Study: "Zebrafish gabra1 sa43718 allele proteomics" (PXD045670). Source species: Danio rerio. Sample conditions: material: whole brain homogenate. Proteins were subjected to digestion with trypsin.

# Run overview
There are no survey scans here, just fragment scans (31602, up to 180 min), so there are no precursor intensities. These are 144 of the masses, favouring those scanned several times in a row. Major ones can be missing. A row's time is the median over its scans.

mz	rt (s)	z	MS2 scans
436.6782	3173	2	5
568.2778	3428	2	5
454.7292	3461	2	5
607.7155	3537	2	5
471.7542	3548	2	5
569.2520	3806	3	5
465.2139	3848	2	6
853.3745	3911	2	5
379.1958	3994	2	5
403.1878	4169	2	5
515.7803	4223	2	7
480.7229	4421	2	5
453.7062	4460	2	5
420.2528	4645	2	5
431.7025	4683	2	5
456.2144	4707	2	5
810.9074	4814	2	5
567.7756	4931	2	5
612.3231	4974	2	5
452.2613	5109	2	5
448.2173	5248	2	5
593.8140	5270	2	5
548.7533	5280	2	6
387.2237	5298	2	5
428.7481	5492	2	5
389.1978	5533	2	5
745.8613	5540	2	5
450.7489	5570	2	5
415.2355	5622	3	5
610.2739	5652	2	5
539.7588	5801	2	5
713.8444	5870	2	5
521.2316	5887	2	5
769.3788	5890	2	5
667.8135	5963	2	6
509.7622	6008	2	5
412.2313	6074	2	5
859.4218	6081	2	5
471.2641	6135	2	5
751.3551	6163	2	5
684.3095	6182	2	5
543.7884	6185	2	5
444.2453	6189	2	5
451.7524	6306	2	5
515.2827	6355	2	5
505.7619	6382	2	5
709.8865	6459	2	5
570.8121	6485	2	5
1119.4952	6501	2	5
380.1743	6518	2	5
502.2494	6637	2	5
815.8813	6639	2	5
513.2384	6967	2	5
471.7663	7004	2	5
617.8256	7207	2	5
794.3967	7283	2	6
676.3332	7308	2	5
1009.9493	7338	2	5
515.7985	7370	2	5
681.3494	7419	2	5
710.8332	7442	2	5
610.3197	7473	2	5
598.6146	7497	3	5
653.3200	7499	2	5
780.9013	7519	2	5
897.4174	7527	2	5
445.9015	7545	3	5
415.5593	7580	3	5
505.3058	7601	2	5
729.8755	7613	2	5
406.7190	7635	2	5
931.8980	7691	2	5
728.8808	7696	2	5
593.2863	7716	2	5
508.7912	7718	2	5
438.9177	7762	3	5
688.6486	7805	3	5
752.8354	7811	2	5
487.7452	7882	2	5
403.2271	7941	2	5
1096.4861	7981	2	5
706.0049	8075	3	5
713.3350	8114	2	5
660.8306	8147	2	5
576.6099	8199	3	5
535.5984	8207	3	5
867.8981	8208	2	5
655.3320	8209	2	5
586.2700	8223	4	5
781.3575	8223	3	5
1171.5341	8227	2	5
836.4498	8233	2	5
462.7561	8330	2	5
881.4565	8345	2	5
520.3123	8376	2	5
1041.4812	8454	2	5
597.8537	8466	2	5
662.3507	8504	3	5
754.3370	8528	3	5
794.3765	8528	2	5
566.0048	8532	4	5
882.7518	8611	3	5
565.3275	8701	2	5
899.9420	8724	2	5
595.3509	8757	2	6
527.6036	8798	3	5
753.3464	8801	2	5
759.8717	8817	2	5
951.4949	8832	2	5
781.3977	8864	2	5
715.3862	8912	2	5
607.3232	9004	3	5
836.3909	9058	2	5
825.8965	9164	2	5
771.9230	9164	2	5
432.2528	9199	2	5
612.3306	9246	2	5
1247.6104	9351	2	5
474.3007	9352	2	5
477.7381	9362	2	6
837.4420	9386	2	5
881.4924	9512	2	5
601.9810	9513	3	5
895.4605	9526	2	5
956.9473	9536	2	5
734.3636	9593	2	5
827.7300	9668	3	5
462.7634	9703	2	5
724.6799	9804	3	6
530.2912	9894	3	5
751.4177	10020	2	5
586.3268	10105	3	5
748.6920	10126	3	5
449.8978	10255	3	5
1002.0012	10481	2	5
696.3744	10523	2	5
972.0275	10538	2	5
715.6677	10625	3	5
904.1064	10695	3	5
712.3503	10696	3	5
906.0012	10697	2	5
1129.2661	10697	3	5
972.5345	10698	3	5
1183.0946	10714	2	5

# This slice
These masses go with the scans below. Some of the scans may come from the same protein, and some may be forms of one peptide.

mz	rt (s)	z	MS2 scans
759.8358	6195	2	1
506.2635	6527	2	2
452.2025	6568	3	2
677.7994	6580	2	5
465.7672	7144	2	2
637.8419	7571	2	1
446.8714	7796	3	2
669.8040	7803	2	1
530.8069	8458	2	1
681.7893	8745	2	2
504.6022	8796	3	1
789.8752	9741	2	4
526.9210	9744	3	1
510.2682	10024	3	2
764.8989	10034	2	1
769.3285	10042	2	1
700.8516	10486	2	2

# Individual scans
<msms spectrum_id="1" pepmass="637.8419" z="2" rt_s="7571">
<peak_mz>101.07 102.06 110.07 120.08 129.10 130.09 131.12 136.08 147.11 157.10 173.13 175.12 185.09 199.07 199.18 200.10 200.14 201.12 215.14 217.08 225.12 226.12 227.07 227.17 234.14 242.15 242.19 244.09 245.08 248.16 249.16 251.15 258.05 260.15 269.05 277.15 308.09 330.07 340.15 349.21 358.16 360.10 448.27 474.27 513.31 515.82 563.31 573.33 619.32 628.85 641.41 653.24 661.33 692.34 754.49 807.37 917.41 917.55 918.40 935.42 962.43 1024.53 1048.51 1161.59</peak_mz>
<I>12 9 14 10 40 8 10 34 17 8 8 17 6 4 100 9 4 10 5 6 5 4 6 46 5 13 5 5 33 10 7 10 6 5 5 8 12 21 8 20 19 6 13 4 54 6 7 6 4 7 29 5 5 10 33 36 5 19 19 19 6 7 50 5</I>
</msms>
Proposed peptide: IILQDEDVTTK - strong, 90%
Protein: Plexin A3 (plxna3, B0S5N4)
Peak annotations: 147.11 (y1 +K), 248.16 (y2 +T), 349.21 (y3 +T), 448.27 (y4 +V), 563.31 (y5 +D), 692.34 (y6 +E), 807.37 (y7 +D), 935.42 (y8 +Q), 1048.51 (y9 +L), 1161.59 (y10 +I), 227.17 (b2 +II), 129.10 (y1-H2O), 130.09 (y1-NH3), 918.40 (y8-NH3), 199.18 (a2), 360.10 (int(DED)), 101.07 (immonium Q), 102.06 (immonium E)
Another precursor seems to contribute: EDLYLKPIQR, 2+, precursor 637.86. Ions: 175.12 (y1), 245.08 (b2), 358.16 (b3), 513.31 (y4), 641.41 (y5), 754.49 (y6), 917.55 (y7)

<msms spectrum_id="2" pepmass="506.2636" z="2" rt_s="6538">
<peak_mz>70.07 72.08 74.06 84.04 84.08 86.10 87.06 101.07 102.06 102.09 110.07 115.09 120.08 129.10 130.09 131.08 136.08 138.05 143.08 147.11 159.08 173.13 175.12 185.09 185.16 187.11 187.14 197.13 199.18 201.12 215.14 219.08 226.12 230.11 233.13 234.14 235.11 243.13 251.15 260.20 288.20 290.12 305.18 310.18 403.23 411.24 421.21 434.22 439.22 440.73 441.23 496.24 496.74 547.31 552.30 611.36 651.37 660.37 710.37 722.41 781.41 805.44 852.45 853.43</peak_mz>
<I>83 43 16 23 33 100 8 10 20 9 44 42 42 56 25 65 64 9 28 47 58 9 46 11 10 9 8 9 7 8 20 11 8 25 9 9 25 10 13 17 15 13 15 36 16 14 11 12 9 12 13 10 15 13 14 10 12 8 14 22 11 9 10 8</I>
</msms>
Proposed peptide: AAM(ox)AVLEYK - very strong, 99%
Protein: Large ribosomal subunit protein bL17m (mrpl17, Q66I81)
Peak annotations: 147.11 (y1 +K), 310.18 (y2 +Y), 439.22 (y3 +E), 552.30 (y4 +L), 651.37 (y5 +V), 722.41 (y6 +A), 143.08 (b2 +AA), 290.12 (b3 +M(ox)), 129.10 (y1-H2O), 130.09 (y1-NH3), 421.21 (y3-H2O), 805.44 (y7-CH4SO), 226.12 (b3-CH4SO), 115.09 (a2), 72.08 (immonium V), 84.04 (immonium E-H2O), 84.08 (immonium K-NH3), 86.10 (immonium L/I), 102.06 (immonium E), 136.08 (immonium Y)

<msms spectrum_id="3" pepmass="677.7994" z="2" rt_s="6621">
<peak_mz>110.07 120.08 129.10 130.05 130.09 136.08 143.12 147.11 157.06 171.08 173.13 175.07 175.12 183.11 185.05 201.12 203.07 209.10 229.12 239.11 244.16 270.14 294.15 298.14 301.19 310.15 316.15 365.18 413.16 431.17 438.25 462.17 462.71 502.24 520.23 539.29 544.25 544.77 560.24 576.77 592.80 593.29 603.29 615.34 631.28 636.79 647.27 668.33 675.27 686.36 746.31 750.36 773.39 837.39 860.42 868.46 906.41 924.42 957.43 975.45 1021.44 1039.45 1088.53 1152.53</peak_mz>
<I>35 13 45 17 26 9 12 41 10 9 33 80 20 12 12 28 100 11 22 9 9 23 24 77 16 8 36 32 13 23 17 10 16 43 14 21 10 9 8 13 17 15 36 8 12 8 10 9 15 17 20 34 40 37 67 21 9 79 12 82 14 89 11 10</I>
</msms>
Proposed peptide: DSLDSSFTHAM(ox)K - very strong, 99%
Protein: KH domain-containing, RNA-binding, signal transduction-associated protein 1 (khdrbs1a, Q6NW56)
Peak annotations: 147.11 (y1 +K), 294.15 (y2 +M(ox)), 365.18 (y3 +A), 502.24 (y4 +H), 603.29 (y5 +T), 750.36 (y6 +F), 837.39 (y7 +S), 924.42 (y8 +S), 462.71 (y8²⁺), 1039.45 (y9 +D), 520.23 (y9²⁺), 1152.53 (y10 +L), 576.77 (y10²⁺), 203.07 (b2 +DS), 316.15 (b3 +L), 431.17 (b4 +D), 129.10 (y1-H2O), 130.09 (y1-NH3), 301.19 (y3-CH4SO), 438.25 (y4-CH4SO), 539.29 (y5-CH4SO), 686.36 (y6-CH4SO), 773.39 (y7-CH4SO), 860.42 (y8-CH4SO), 906.41 (y8-H2O), 975.45 (y9-CH4SO), 1021.44 (y9-H2O), 1088.53 (y10-CH4SO), 544.77 (y10-CH4SO²⁺), 185.05 (b2-H2O), 298.14 (b3-H2O), 413.16 (b4-H2O), 175.07 (a2), 173.13 (int(SL-CO)), 183.11 (int(SL-H2O)), 201.12 (int(SL)), 209.10 (int(HA)), 229.12 (int(LD)), 239.11 (int(TH)), 310.15 (int(THA)), 110.07 (immonium H), 120.08 (immonium F)

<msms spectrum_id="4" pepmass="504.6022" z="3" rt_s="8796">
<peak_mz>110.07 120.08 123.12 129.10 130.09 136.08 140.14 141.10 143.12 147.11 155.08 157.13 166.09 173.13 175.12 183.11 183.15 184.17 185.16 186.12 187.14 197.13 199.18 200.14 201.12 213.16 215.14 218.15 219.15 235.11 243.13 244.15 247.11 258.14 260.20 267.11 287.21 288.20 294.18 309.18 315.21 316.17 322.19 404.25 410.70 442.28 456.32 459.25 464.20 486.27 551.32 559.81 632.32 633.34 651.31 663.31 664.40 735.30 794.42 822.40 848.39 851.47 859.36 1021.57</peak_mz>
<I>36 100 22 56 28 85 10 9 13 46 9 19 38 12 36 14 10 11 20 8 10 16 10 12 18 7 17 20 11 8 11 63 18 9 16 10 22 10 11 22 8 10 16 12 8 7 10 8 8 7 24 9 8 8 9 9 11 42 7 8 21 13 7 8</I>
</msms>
Proposed peptide: VM(ox)FPGIEEHPVLK - strong, 95%
Protein: Plexin A3 (plxna3, B0S5N4)
Peak annotations: 147.11 (y1 +K), 260.20 (y2 +L), 456.32 (y4 +PV), 851.47 (y7 +EEH), 1021.57 (y9 +GI), 559.81 (y10²⁺ +P), 633.34 (y11²⁺ +F), 247.11 (b2 +VM(ox)), 129.10 (y1-H2O), 130.09 (y1-NH3), 183.11 (b2-CH4SO), 663.31 (int(PGIEEH)), 110.07 (immonium H), 120.08 (immonium F)
Another precursor seems to contribute: YNREGDLLFSVAK, 3+, precursor 504.60. Ions: 218.15 (y2), 404.25 (y4), 551.32 (y5), 664.40 (y6), 848.39 (b7)

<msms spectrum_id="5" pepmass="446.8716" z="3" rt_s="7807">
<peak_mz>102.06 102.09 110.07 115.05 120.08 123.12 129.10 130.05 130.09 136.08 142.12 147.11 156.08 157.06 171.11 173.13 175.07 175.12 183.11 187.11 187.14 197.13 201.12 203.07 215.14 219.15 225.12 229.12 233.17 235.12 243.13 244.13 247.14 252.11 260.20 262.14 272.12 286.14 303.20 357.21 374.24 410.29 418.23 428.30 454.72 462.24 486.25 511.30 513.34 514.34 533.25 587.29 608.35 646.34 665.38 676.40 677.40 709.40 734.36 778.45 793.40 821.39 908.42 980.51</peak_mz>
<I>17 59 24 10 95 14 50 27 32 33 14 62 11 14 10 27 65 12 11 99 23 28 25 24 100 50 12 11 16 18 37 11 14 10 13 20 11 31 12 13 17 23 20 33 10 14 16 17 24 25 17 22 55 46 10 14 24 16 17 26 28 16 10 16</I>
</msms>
Relative to scan 3, this peptide measures about 15.99 Da lighter. The peaks in common include that scan's b2 and y1. Shifted by that mass: that scan's y4 to 486.25, y5 to 587.29, y6 to 734.36, y7 to 821.39, y8 to 908.42.
Proposed peptide: DSLDSSFTHAMK - very strong, 99%
Protein: KH domain-containing, RNA-binding, signal transduction-associated protein 1 (khdrbs1a, Q6NW56)
Peak annotations: 147.11 (y1 +K), 486.25 (y4 +HAM), 587.29 (y5 +T), 734.36 (y6 +F), 821.39 (y7 +S), 908.42 (y8 +S), 454.72 (y8²⁺), 203.07 (b2 +DS), 129.10 (y1-H2O), 130.09 (y1-NH3), 175.07 (a2), 110.07 (immonium H), 120.08 (immonium F)
Another precursor seems to contribute: IELGDVTPHNIK, 3+, precursor 445.91. Ions: 243.13 (b2), 260.20 (y2), 374.24 (y3), 511.30 (y4), 608.35 (y5), 709.40 (y6), 980.51 (y9)

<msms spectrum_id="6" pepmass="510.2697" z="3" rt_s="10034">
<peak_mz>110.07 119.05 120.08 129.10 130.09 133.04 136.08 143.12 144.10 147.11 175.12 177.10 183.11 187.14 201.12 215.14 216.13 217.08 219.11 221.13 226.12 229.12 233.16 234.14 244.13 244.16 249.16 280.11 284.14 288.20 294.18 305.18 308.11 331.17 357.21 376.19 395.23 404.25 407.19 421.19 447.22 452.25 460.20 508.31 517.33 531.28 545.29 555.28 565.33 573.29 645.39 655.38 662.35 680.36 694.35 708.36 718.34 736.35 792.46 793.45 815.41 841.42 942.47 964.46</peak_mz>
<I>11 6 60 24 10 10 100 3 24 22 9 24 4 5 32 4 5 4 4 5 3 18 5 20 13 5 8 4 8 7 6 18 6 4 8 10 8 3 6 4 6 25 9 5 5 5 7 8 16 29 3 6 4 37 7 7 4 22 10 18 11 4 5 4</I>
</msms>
Proposed peptide: KDSELYLDLFASK - very strong, 99%
Protein: KH domain-containing, RNA-binding, signal transduction-associated protein 1 (khdrbs1a, Q6NW56)
Peak annotations: 147.11 (y1 +K), 234.14 (y2 +S), 305.18 (y3 +A), 452.25 (y4 +F), 565.33 (y5 +L), 680.36 (y6 +D), 793.45 (y7 +L), 244.13 (b2 +KD), 460.20 (b4 +SE), 573.29 (b5 +L), 736.35 (b6 +Y), 964.46 (b8 +LD), 129.10 (y1-H2O), 130.09 (y1-NH3), 662.35 (y6-H2O), 226.12 (b2-H2O), 555.28 (b5-H2O), 718.34 (b6-H2O), 216.13 (a2), 545.29 (a5), 708.36 (a6), 201.12 (int(LD-CO)), 217.08 (int(SE)), 219.11 (int(FA)), 229.12 (int(LD)), 376.19 (int(DLF)), 447.22 (int(DLFA)), 120.08 (immonium F), 136.08 (immonium Y)

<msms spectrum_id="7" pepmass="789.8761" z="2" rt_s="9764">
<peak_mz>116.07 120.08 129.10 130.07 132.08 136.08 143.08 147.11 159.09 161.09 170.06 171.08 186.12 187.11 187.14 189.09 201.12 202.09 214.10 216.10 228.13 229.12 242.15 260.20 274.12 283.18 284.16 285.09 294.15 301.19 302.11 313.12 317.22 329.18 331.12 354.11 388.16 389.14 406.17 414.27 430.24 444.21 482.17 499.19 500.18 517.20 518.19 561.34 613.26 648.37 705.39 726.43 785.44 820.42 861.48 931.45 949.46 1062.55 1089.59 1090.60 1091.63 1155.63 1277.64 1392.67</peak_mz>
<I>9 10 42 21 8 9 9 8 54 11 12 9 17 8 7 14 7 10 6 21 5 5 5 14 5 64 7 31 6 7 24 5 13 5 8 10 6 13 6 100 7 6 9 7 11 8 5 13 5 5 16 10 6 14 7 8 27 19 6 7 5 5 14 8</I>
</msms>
Proposed peptide: WDSQIEDGSFPGKI - very strong, 99%
Protein: Cytochrome c oxidase subunit (cox6b2, Q7SXM1)
Peak annotations: 260.20 (y2 +KI), 317.22 (y3 +G), 414.27 (y4 +P), 561.34 (y5 +F), 648.37 (y6 +S), 705.39 (y7 +G), 820.42 (y8 +D), 949.46 (y9 +E), 1062.55 (y10 +I), 1277.64 (y12 +SQ), 1392.67 (y13 +D), 302.11 (b2 +WD), 389.14 (b3 +S), 517.20 (b4 +Q), 931.45 (y9-H2O), 499.19 (b4-H2O), 500.18 (b4-NH3), 613.26 (b5-NH3), 274.12 (a2), 186.12 (int(GK)), 216.10 (int(SQ)), 242.15 (int(QI)), 283.18 (int(PGK)), 313.12 (int(DSQ-H2O)), 329.18 (int(SQI)), 331.12 (int(DSQ)), 430.24 (int(FPGK)), 444.21 (int(DSQI)), 120.08 (immonium F), 159.09 (immonium W)

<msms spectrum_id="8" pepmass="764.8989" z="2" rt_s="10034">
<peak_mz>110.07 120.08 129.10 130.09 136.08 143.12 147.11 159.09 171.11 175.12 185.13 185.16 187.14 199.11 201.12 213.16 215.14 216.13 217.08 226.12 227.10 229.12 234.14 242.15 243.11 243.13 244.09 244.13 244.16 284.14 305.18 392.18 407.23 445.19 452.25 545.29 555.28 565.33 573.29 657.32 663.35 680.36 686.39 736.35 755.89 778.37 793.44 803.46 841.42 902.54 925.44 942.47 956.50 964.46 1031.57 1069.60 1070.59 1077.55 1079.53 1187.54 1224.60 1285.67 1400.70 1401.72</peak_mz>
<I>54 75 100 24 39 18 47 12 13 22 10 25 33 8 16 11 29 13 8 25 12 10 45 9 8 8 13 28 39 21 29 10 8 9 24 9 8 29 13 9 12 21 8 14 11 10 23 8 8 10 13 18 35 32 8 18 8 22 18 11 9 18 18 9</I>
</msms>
The same neutral mass as scan 6, at another charge and at about the same time. Shared peaks include that scan's b8, y1, y2, y3, y4, y5, y6 and y7.
Proposed peptide: KDSELYLDLFASK - very strong, 99%
Protein: KH domain-containing, RNA-binding, signal transduction-associated protein 1 (khdrbs1a, Q6NW56)
Peak annotations: 147.11 (y1 +K), 234.14 (y2 +S), 305.18 (y3 +A), 452.25 (y4 +F), 565.33 (y5 +L), 680.36 (y6 +D), 793.44 (y7 +L), 956.50 (y8 +Y), 1069.60 (y9 +L), 1285.67 (y11 +SE), 1400.70 (y12 +D), 244.13 (b2 +KD), 573.29 (b5 +SEL), 736.35 (b6 +Y), 964.46 (b8 +LD), 1077.55 (b9 +L), 1224.60 (b10 +F), 129.10 (y1-H2O), 130.09 (y1-NH3), 226.12 (b2-H2O), 227.10 (b2-NH3), 555.28 (b5-H2O), 216.13 (a2), 545.29 (a5), 755.89 (prec-H2O²⁺), 201.12 (int(LD-CO)), 215.14 (int(EL-CO)), 217.08 (int(SE)), 229.12 (int(LD)), 243.13 (int(EL)), 392.18 (int(YLD)), 445.19 (int(DSEL)), 120.08 (immonium F), 136.08 (immonium Y)

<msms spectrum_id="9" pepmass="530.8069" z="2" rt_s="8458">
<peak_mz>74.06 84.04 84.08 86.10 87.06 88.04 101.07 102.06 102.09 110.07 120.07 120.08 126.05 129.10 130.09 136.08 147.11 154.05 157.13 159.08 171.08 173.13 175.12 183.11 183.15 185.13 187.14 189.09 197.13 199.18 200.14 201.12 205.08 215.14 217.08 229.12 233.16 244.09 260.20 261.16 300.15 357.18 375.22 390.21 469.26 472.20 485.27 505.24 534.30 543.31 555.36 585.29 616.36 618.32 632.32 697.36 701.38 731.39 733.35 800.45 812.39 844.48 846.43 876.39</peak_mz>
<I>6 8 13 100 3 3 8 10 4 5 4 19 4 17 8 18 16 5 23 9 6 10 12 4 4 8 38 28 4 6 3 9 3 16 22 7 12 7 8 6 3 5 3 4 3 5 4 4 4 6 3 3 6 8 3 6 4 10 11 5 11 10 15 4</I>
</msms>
Proposed peptide: LFVGTPIEGK - strong, 90%
Protein: a variant or close relative of Plexin A3 (plxna3, B0S5N4)
Peak annotations: 147.11 (y1 +K), 543.31 (y5), 701.38 (y7 +GT), 800.45 (y8 +V), 261.16 (b2 +LF), 129.10 (y1-H2O), 130.09 (y1-NH3), 233.16 (a2), 300.15 (int(IEG)), 74.06 (immonium T), 84.04 (immonium E-H2O), 84.08 (immonium K-NH3), 86.10 (immonium L/I), 102.06 (immonium E), 120.08 (immonium F)
Another precursor seems to contribute: SELDLQDIK, 2+, precursor 530.78. Ions: 217.08 (b2), 260.20 (y2), 375.22 (y3), 616.36 (y5), 731.39 (y6), 844.48 (y7)

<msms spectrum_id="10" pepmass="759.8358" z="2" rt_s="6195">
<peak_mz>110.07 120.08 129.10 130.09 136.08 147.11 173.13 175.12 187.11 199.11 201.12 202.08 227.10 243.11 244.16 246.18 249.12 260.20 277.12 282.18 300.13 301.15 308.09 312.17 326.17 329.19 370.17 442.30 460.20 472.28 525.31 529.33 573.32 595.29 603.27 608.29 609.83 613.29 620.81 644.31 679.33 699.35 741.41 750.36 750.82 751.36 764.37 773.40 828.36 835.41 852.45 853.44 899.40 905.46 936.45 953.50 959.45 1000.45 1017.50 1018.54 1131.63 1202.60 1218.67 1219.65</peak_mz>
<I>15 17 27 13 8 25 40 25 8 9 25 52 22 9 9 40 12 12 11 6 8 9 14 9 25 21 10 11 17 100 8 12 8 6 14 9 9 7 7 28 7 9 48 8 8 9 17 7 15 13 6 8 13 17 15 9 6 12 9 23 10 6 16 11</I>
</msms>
Proposed peptide: FENQTAGYTNM(ox)AR - strong, 90%
Protein: Large ribosomal subunit protein bL17m (mrpl17, Q66I81)
Peak annotations: 175.12 (y1 +R), 608.29 (y5), 828.36 (y7 +GY), 899.40 (y8 +A), 1000.45 (y9 +T), 277.12 (b2 +FE), 329.19 (y3-CH4SO), 764.37 (y7-CH4SO), 835.41 (y8-CH4SO), 936.45 (y9-CH4SO), 249.12 (a2), 750.82 (prec-H2O²⁺), 120.08 (immonium F), 136.08 (immonium Y)

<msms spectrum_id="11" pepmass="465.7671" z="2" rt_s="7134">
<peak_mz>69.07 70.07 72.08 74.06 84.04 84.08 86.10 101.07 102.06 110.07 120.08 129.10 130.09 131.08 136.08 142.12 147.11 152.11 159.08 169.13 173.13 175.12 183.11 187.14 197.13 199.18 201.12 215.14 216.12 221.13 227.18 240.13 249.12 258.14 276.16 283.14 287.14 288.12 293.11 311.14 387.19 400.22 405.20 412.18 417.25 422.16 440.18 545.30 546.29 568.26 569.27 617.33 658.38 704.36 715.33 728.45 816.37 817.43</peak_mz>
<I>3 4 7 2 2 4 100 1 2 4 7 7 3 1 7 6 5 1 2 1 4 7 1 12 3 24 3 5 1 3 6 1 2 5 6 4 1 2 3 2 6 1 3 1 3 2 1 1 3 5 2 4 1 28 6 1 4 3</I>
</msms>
Proposed peptide: LLSAEIER - very strong, 99%
Protein: KH domain-containing, RNA-binding, signal transduction-associated protein 1 (khdrbs1a, Q6NW56)
Peak annotations: 175.12 (y1 +R), 417.25 (y3 +IE), 546.29 (y4 +E), 617.33 (y5 +A), 704.36 (y6 +S), 227.18 (b2 +LL), 287.14 (y2-NH3), 400.22 (y3-NH3), 199.18 (a2), 131.08 (int(SA-CO)), 159.08 (int(SA)), 173.13 (int(LS-CO)), 183.11 (int(LS-H2O)), 201.12 (int(LS)), 288.12 (int(SAE)), 84.04 (immonium E-H2O), 86.10 (immonium L/I), 102.06 (immonium E)
Another precursor seems to contribute: ITFYEEK, 2+, precursor 465.23. Ions: 147.11 (y1), 215.14 (b2), 276.16 (y2), 405.20 (y3), 568.26 (y4), 715.33 (y5), 816.37 (y6)

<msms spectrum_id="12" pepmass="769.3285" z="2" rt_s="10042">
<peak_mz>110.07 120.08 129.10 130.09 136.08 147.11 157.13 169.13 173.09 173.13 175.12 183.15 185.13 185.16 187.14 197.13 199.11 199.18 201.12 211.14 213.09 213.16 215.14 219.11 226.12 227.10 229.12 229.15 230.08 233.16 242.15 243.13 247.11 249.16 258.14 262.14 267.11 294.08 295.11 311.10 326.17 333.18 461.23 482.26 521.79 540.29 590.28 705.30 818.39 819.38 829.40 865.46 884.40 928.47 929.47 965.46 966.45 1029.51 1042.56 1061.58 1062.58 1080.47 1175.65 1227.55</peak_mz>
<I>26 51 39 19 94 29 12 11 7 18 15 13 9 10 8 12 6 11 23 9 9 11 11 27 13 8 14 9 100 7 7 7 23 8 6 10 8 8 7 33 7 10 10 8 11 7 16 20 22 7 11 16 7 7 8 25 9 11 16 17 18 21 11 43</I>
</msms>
Proposed peptide: YM(ox)FDFLDEQADK - very strong, 99%
Protein: Plexin A3 (plxna3, B0S5N4) (or a close relative)
Peak annotations: 147.11 (y1 +K), 262.14 (y2 +D), 333.18 (y3 +A), 461.23 (y4 +Q), 590.28 (y5 +E), 705.30 (y6 +D), 818.39 (y7 +L), 965.46 (y8 +F), 1080.47 (y9 +D), 1227.55 (y10 +F), 311.10 (b2 +YM(ox)), 129.10 (y1-H2O), 130.09 (y1-NH3), 247.11 (b2-CH4SO), 120.08 (immonium F), 136.08 (immonium Y)

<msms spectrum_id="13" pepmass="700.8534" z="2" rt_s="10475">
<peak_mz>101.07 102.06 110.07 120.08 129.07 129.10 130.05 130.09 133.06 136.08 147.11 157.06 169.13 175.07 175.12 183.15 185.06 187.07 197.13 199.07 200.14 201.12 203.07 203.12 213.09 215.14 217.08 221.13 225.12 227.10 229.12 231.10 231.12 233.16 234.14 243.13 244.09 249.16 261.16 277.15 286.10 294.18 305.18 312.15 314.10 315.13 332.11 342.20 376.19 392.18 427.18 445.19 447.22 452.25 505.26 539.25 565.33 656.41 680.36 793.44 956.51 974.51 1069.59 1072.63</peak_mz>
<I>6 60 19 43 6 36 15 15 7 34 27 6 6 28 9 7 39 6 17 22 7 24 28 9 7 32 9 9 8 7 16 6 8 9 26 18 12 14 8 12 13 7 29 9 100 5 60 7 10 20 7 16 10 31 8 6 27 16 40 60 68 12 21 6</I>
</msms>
Compared with scan 8, the neutral mass is about 128.09 Da lighter. The peaks in common include scan 8's y2, y3, y4, y5, y6, y7, y8 and y9. Moved by the same mass: scan 8's b5 to 445.19 (b4 here).
Proposed peptide: DSELYLDLFASK - very strong, 99%
Protein: KH domain-containing, RNA-binding, signal transduction-associated protein 1 (khdrbs1a, Q6NW56)
Peak annotations: 147.11 (y1 +K), 234.14 (y2 +S), 305.18 (y3 +A), 452.25 (y4 +F), 565.33 (y5 +L), 680.36 (y6 +D), 793.44 (y7 +L), 956.51 (y8 +Y), 1069.59 (y9 +L), 203.07 (b2 +DS), 332.11 (b3 +E), 445.19 (b4 +L), 129.10 (y1-H2O), 130.09 (y1-NH3), 185.06 (b2-H2O), 314.10 (b3-H2O), 427.18 (b4-H2O), 175.07 (a2), 199.07 (int(SE-H2O)), 201.12 (int(LD-CO)), 215.14 (int(EL-CO)), 217.08 (int(SE)), 225.12 (int(EL-H2O)), 229.12 (int(LD)), 233.16 (int(LF-CO)), 243.13 (int(EL)), 249.16 (int(LY-CO)), 261.16 (int(LF)), 277.15 (int(LY)), 342.20 (int(LDL)), 376.19 (int(DLF)), 392.18 (int(YLD)), 447.22 (int(DLFA)), 505.26 (int(LYLD)), 102.06 (immonium E), 120.08 (immonium F), 136.08 (immonium Y)

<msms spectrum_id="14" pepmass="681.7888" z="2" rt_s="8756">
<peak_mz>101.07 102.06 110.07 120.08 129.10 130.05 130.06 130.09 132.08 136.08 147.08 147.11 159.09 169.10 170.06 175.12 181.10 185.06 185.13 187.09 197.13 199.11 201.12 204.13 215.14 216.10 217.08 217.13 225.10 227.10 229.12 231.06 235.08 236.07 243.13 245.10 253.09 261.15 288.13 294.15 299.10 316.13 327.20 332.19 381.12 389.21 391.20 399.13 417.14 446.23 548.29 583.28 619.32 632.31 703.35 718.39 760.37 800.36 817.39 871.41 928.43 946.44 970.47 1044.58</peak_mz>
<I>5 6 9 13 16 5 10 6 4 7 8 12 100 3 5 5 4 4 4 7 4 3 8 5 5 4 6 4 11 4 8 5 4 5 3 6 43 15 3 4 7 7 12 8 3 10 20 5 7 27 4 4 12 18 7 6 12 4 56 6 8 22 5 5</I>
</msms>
Proposed peptide: DDWEGGAWGGAGGK - very strong, 99%
Protein: KH domain-containing, RNA-binding, signal transduction-associated protein 1 (khdrbs1a, Q6NW56)
Peak annotations: 147.11 (y1 +K), 204.13 (y2 +G), 261.15 (y3 +G), 332.19 (y4 +A), 389.21 (y5 +G), 446.23 (y6 +G), 632.31 (y7 +W), 703.35 (y8 +A), 760.37 (y9 +G), 817.39 (y10 +G), 946.44 (y11 +E), 231.06 (b2 +DD), 417.14 (b3 +W), 129.10 (y1-H2O), 130.09 (y1-NH3), 928.43 (y11-H2O), 399.13 (b3-H2O), 288.13 (int(WE-CO)), 316.13 (int(WE)), 102.06 (immonium E), 159.09 (immonium W)

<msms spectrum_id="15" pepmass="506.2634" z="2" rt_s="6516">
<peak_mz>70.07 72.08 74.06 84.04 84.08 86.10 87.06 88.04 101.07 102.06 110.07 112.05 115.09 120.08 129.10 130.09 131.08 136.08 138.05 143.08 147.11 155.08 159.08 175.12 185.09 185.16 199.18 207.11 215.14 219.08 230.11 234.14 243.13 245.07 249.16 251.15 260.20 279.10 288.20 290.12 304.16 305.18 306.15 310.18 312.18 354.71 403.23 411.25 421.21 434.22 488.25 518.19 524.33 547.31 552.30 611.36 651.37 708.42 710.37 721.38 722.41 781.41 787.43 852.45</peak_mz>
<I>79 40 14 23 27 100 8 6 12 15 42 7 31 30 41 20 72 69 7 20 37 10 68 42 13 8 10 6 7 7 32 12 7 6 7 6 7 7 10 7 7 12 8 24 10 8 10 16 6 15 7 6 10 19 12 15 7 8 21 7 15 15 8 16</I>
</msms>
The same precursor as scan 2 and at about the same time. Shared peaks include scan 2's b2, b3, y1, y2, y4, y5 and y6.
Proposed peptide: AAM(ox)AVLEYK - strong, 95%
Protein: Large ribosomal subunit protein bL17m (mrpl17, Q66I81)
Peak annotations: 147.11 (y1 +K), 310.18 (y2 +Y), 552.30 (y4 +LE), 651.37 (y5 +V), 722.41 (y6 +A), 143.08 (b2 +AA), 290.12 (b3 +M(ox)), 129.10 (y1-H2O), 130.09 (y1-NH3), 421.21 (y3-H2O), 115.09 (a2), 72.08 (immonium V), 84.04 (immonium E-H2O), 84.08 (immonium K-NH3), 86.10 (immonium L/I), 102.06 (immonium E), 136.08 (immonium Y)
Another precursor seems to contribute: SAAAYLEASK, 2+, precursor 505.76. Ions: 159.08 (b2), 230.11 (b3), 234.14 (y2), 305.18 (y3), 434.22 (y4), 547.31 (y5), 710.37 (y6), 781.41 (y7), 852.45 (y8)

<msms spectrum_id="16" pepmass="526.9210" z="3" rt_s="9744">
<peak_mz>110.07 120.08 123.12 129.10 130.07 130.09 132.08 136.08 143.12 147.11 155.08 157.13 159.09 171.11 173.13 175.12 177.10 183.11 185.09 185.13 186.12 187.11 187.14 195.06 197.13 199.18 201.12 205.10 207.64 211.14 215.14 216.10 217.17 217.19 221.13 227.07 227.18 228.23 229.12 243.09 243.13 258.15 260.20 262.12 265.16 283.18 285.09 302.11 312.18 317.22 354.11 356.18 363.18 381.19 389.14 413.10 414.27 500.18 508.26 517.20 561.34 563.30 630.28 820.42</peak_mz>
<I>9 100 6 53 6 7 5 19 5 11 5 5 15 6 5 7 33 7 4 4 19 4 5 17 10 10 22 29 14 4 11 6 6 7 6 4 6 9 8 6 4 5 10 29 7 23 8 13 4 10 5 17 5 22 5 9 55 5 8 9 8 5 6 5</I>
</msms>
The same neutral mass as scan 7, at another charge and at about the same time. Recurring here: scan 7's b2, b3, b4, y2, y3, y4, y5 and y8.
Proposed peptide: WDSQIEDGSFPGKI - very strong, 99%
Protein: Cytochrome c oxidase subunit (cox6b2, Q7SXM1)
Peak annotations: 260.20 (y2 +KI), 317.22 (y3 +G), 414.27 (y4 +P), 207.64 (y4²⁺), 561.34 (y5 +F), 820.42 (y8 +DGS), 302.11 (b2 +WD), 389.14 (b3 +S), 517.20 (b4 +Q), 630.28 (b5 +I), 500.18 (b4-NH3), 283.18 (int(PGK)), 120.08 (immonium F), 159.09 (immonium W)

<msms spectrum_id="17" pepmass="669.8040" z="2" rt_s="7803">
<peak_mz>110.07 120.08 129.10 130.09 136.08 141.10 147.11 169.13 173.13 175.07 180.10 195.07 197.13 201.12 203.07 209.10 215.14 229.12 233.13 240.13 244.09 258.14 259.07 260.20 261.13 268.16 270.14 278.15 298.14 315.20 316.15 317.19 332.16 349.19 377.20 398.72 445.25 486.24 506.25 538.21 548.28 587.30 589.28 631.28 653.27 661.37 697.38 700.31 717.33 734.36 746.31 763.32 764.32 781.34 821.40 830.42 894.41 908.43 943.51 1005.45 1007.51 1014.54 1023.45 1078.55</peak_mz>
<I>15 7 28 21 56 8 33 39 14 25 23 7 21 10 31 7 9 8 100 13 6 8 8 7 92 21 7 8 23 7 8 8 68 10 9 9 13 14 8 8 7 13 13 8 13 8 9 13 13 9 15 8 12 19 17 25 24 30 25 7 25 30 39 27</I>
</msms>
Same neutral mass as scan 5, at another charge and at about the same time. Recurring here: that scan's b2, y1, y4, y5, y6, y7 and y8.
Proposed peptide: DSLDSSFTHAMK - very strong, 99%
Protein: KH domain-containing, RNA-binding, signal transduction-associated protein 1 (khdrbs1a, Q6NW56)
Peak annotations: 147.11 (y1 +K), 278.15 (y2 +M), 349.19 (y3 +A), 486.24 (y4 +H), 587.30 (y5 +T), 734.36 (y6 +F), 821.40 (y7 +S), 908.43 (y8 +S), 1023.45 (y9 +D), 203.07 (b2 +DS), 316.15 (b3 +L), 129.10 (y1-H2O), 130.09 (y1-NH3), 261.13 (y2-NH3), 332.16 (y3-NH3), 717.33 (y6-NH3), 1005.45 (y9-H2O), 298.14 (b3-H2O), 175.07 (a2), 110.07 (immonium H), 120.08 (immonium F)
Another precursor seems to contribute: M(ox)LALIQM(ox)ETEK, 2+, precursor 669.84. Ions: 377.20 (y3), 445.25 (b4), 506.25 (y4), 781.34 (y6), 1007.51 (y8), 1078.55 (y9)

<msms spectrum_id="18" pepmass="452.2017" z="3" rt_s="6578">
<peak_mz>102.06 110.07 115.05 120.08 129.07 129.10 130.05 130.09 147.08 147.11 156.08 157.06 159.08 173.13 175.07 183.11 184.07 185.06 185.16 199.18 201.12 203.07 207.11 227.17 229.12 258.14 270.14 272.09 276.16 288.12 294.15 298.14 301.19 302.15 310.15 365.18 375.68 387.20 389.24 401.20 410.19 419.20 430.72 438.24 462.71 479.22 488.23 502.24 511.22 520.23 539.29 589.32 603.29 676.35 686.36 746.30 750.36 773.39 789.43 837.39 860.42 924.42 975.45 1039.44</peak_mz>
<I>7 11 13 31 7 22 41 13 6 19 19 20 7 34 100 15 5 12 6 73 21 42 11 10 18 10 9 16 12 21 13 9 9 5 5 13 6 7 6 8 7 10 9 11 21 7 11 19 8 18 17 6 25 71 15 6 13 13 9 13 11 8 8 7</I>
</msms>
The same neutral mass as scan 3, in a different charge state. The peaks in common include that scan's y4, y5, y6, y7, y8, y8²⁺, y9 and y9²⁺.
Proposed peptide: DSLDSSFTHAM(ox)K - very strong, 99%
Protein: KH domain-containing, RNA-binding, signal transduction-associated protein 1 (khdrbs1a, Q6NW56)
Peak annotations: 147.11 (y1 +K), 294.15 (y2 +M(ox)), 365.18 (y3 +A), 502.24 (y4 +H), 603.29 (y5 +T), 302.15 (y5²⁺), 750.36 (y6 +F), 375.68 (y6²⁺), 837.39 (y7 +S), 419.20 (y7²⁺), 924.42 (y8 +S), 462.71 (y8²⁺), 1039.44 (y9 +D), 520.23 (y9²⁺), 203.07 (b2 +DS), 129.10 (y1-H2O), 130.09 (y1-NH3), 301.19 (y3-CH4SO), 438.24 (y4-CH4SO), 539.29 (y5-CH4SO), 686.36 (y6-CH4SO), 773.39 (y7-CH4SO), 387.20 (y7-CH4SO²⁺), 410.19 (y7-H2O²⁺), 860.42 (y8-CH4SO), 430.72 (y8-CH4SO²⁺), 975.45 (y9-CH4SO), 488.23 (y9-CH4SO²⁺), 511.22 (y9-H2O²⁺), 185.06 (b2-H2O), 298.14 (b3-H2O), 175.07 (a2), 173.13 (int(SL-CO)), 183.11 (int(SL-H2O)), 201.12 (int(SL)), 229.12 (int(LD)), 310.15 (int(THA)), 110.07 (immonium H), 120.08 (immonium F)
Another precursor seems to contribute: LISAEIEK, 2+, precursor 451.76. Ions: 227.17 (b2), 276.16 (y2), 389.24 (y3), 589.32 (y5), 676.35 (y6), 789.43 (y7)

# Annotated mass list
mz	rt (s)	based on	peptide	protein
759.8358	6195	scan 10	FENQTAGYTNM(ox)AR	mrpl17
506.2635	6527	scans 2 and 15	AAM(ox)AVLEYK	mrpl17
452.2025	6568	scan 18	DSLDSSFTHAM(ox)K	khdrbs1a
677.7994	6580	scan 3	DSLDSSFTHAM(ox)K	khdrbs1a
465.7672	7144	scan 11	LLSAEIER	khdrbs1a
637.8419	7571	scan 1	IILQDEDVTTK	plxna3
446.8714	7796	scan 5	DSLDSSFTHAMK	khdrbs1a
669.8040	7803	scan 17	DSLDSSFTHAMK	khdrbs1a
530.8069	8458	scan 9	LFVGTPIEGK	a variant or close relative of plxna3
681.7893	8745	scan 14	DDWEGGAWGGAGGK	khdrbs1a
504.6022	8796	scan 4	VM(ox)FPGIEEHPVLK	plxna3
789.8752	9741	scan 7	WDSQIEDGSFPGKI	cox6b2
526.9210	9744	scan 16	WDSQIEDGSFPGKI	cox6b2
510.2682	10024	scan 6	KDSELYLDLFASK	khdrbs1a
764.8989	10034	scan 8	KDSELYLDLFASK	khdrbs1a
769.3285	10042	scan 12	YM(ox)FDFLDEQADK	plxna3 (or a close relative)
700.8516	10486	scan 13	DSELYLDLFASK	khdrbs1a

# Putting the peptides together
- Scans 1, 4, 9 and 12: 4 peptides of Plexin A3 (plxna3, B0S5N4) or of its close relatives.
- Scans 2, 10 and 15: 2 peptides of Large ribosomal subunit protein bL17m (mrpl17, Q66I81). These scans cover residues 97-109 and 119-127 of its 166 residues.
- Scans 3, 5, 6, 8, 11, 13, 14, 17 and 18: 5 peptides of KH domain-containing, RNA-binding, signal transduction-associated protein 1 (khdrbs1a, Q6NW56). These scans cover residues 26-45, 53-65 and 339-352 of its 370 residues.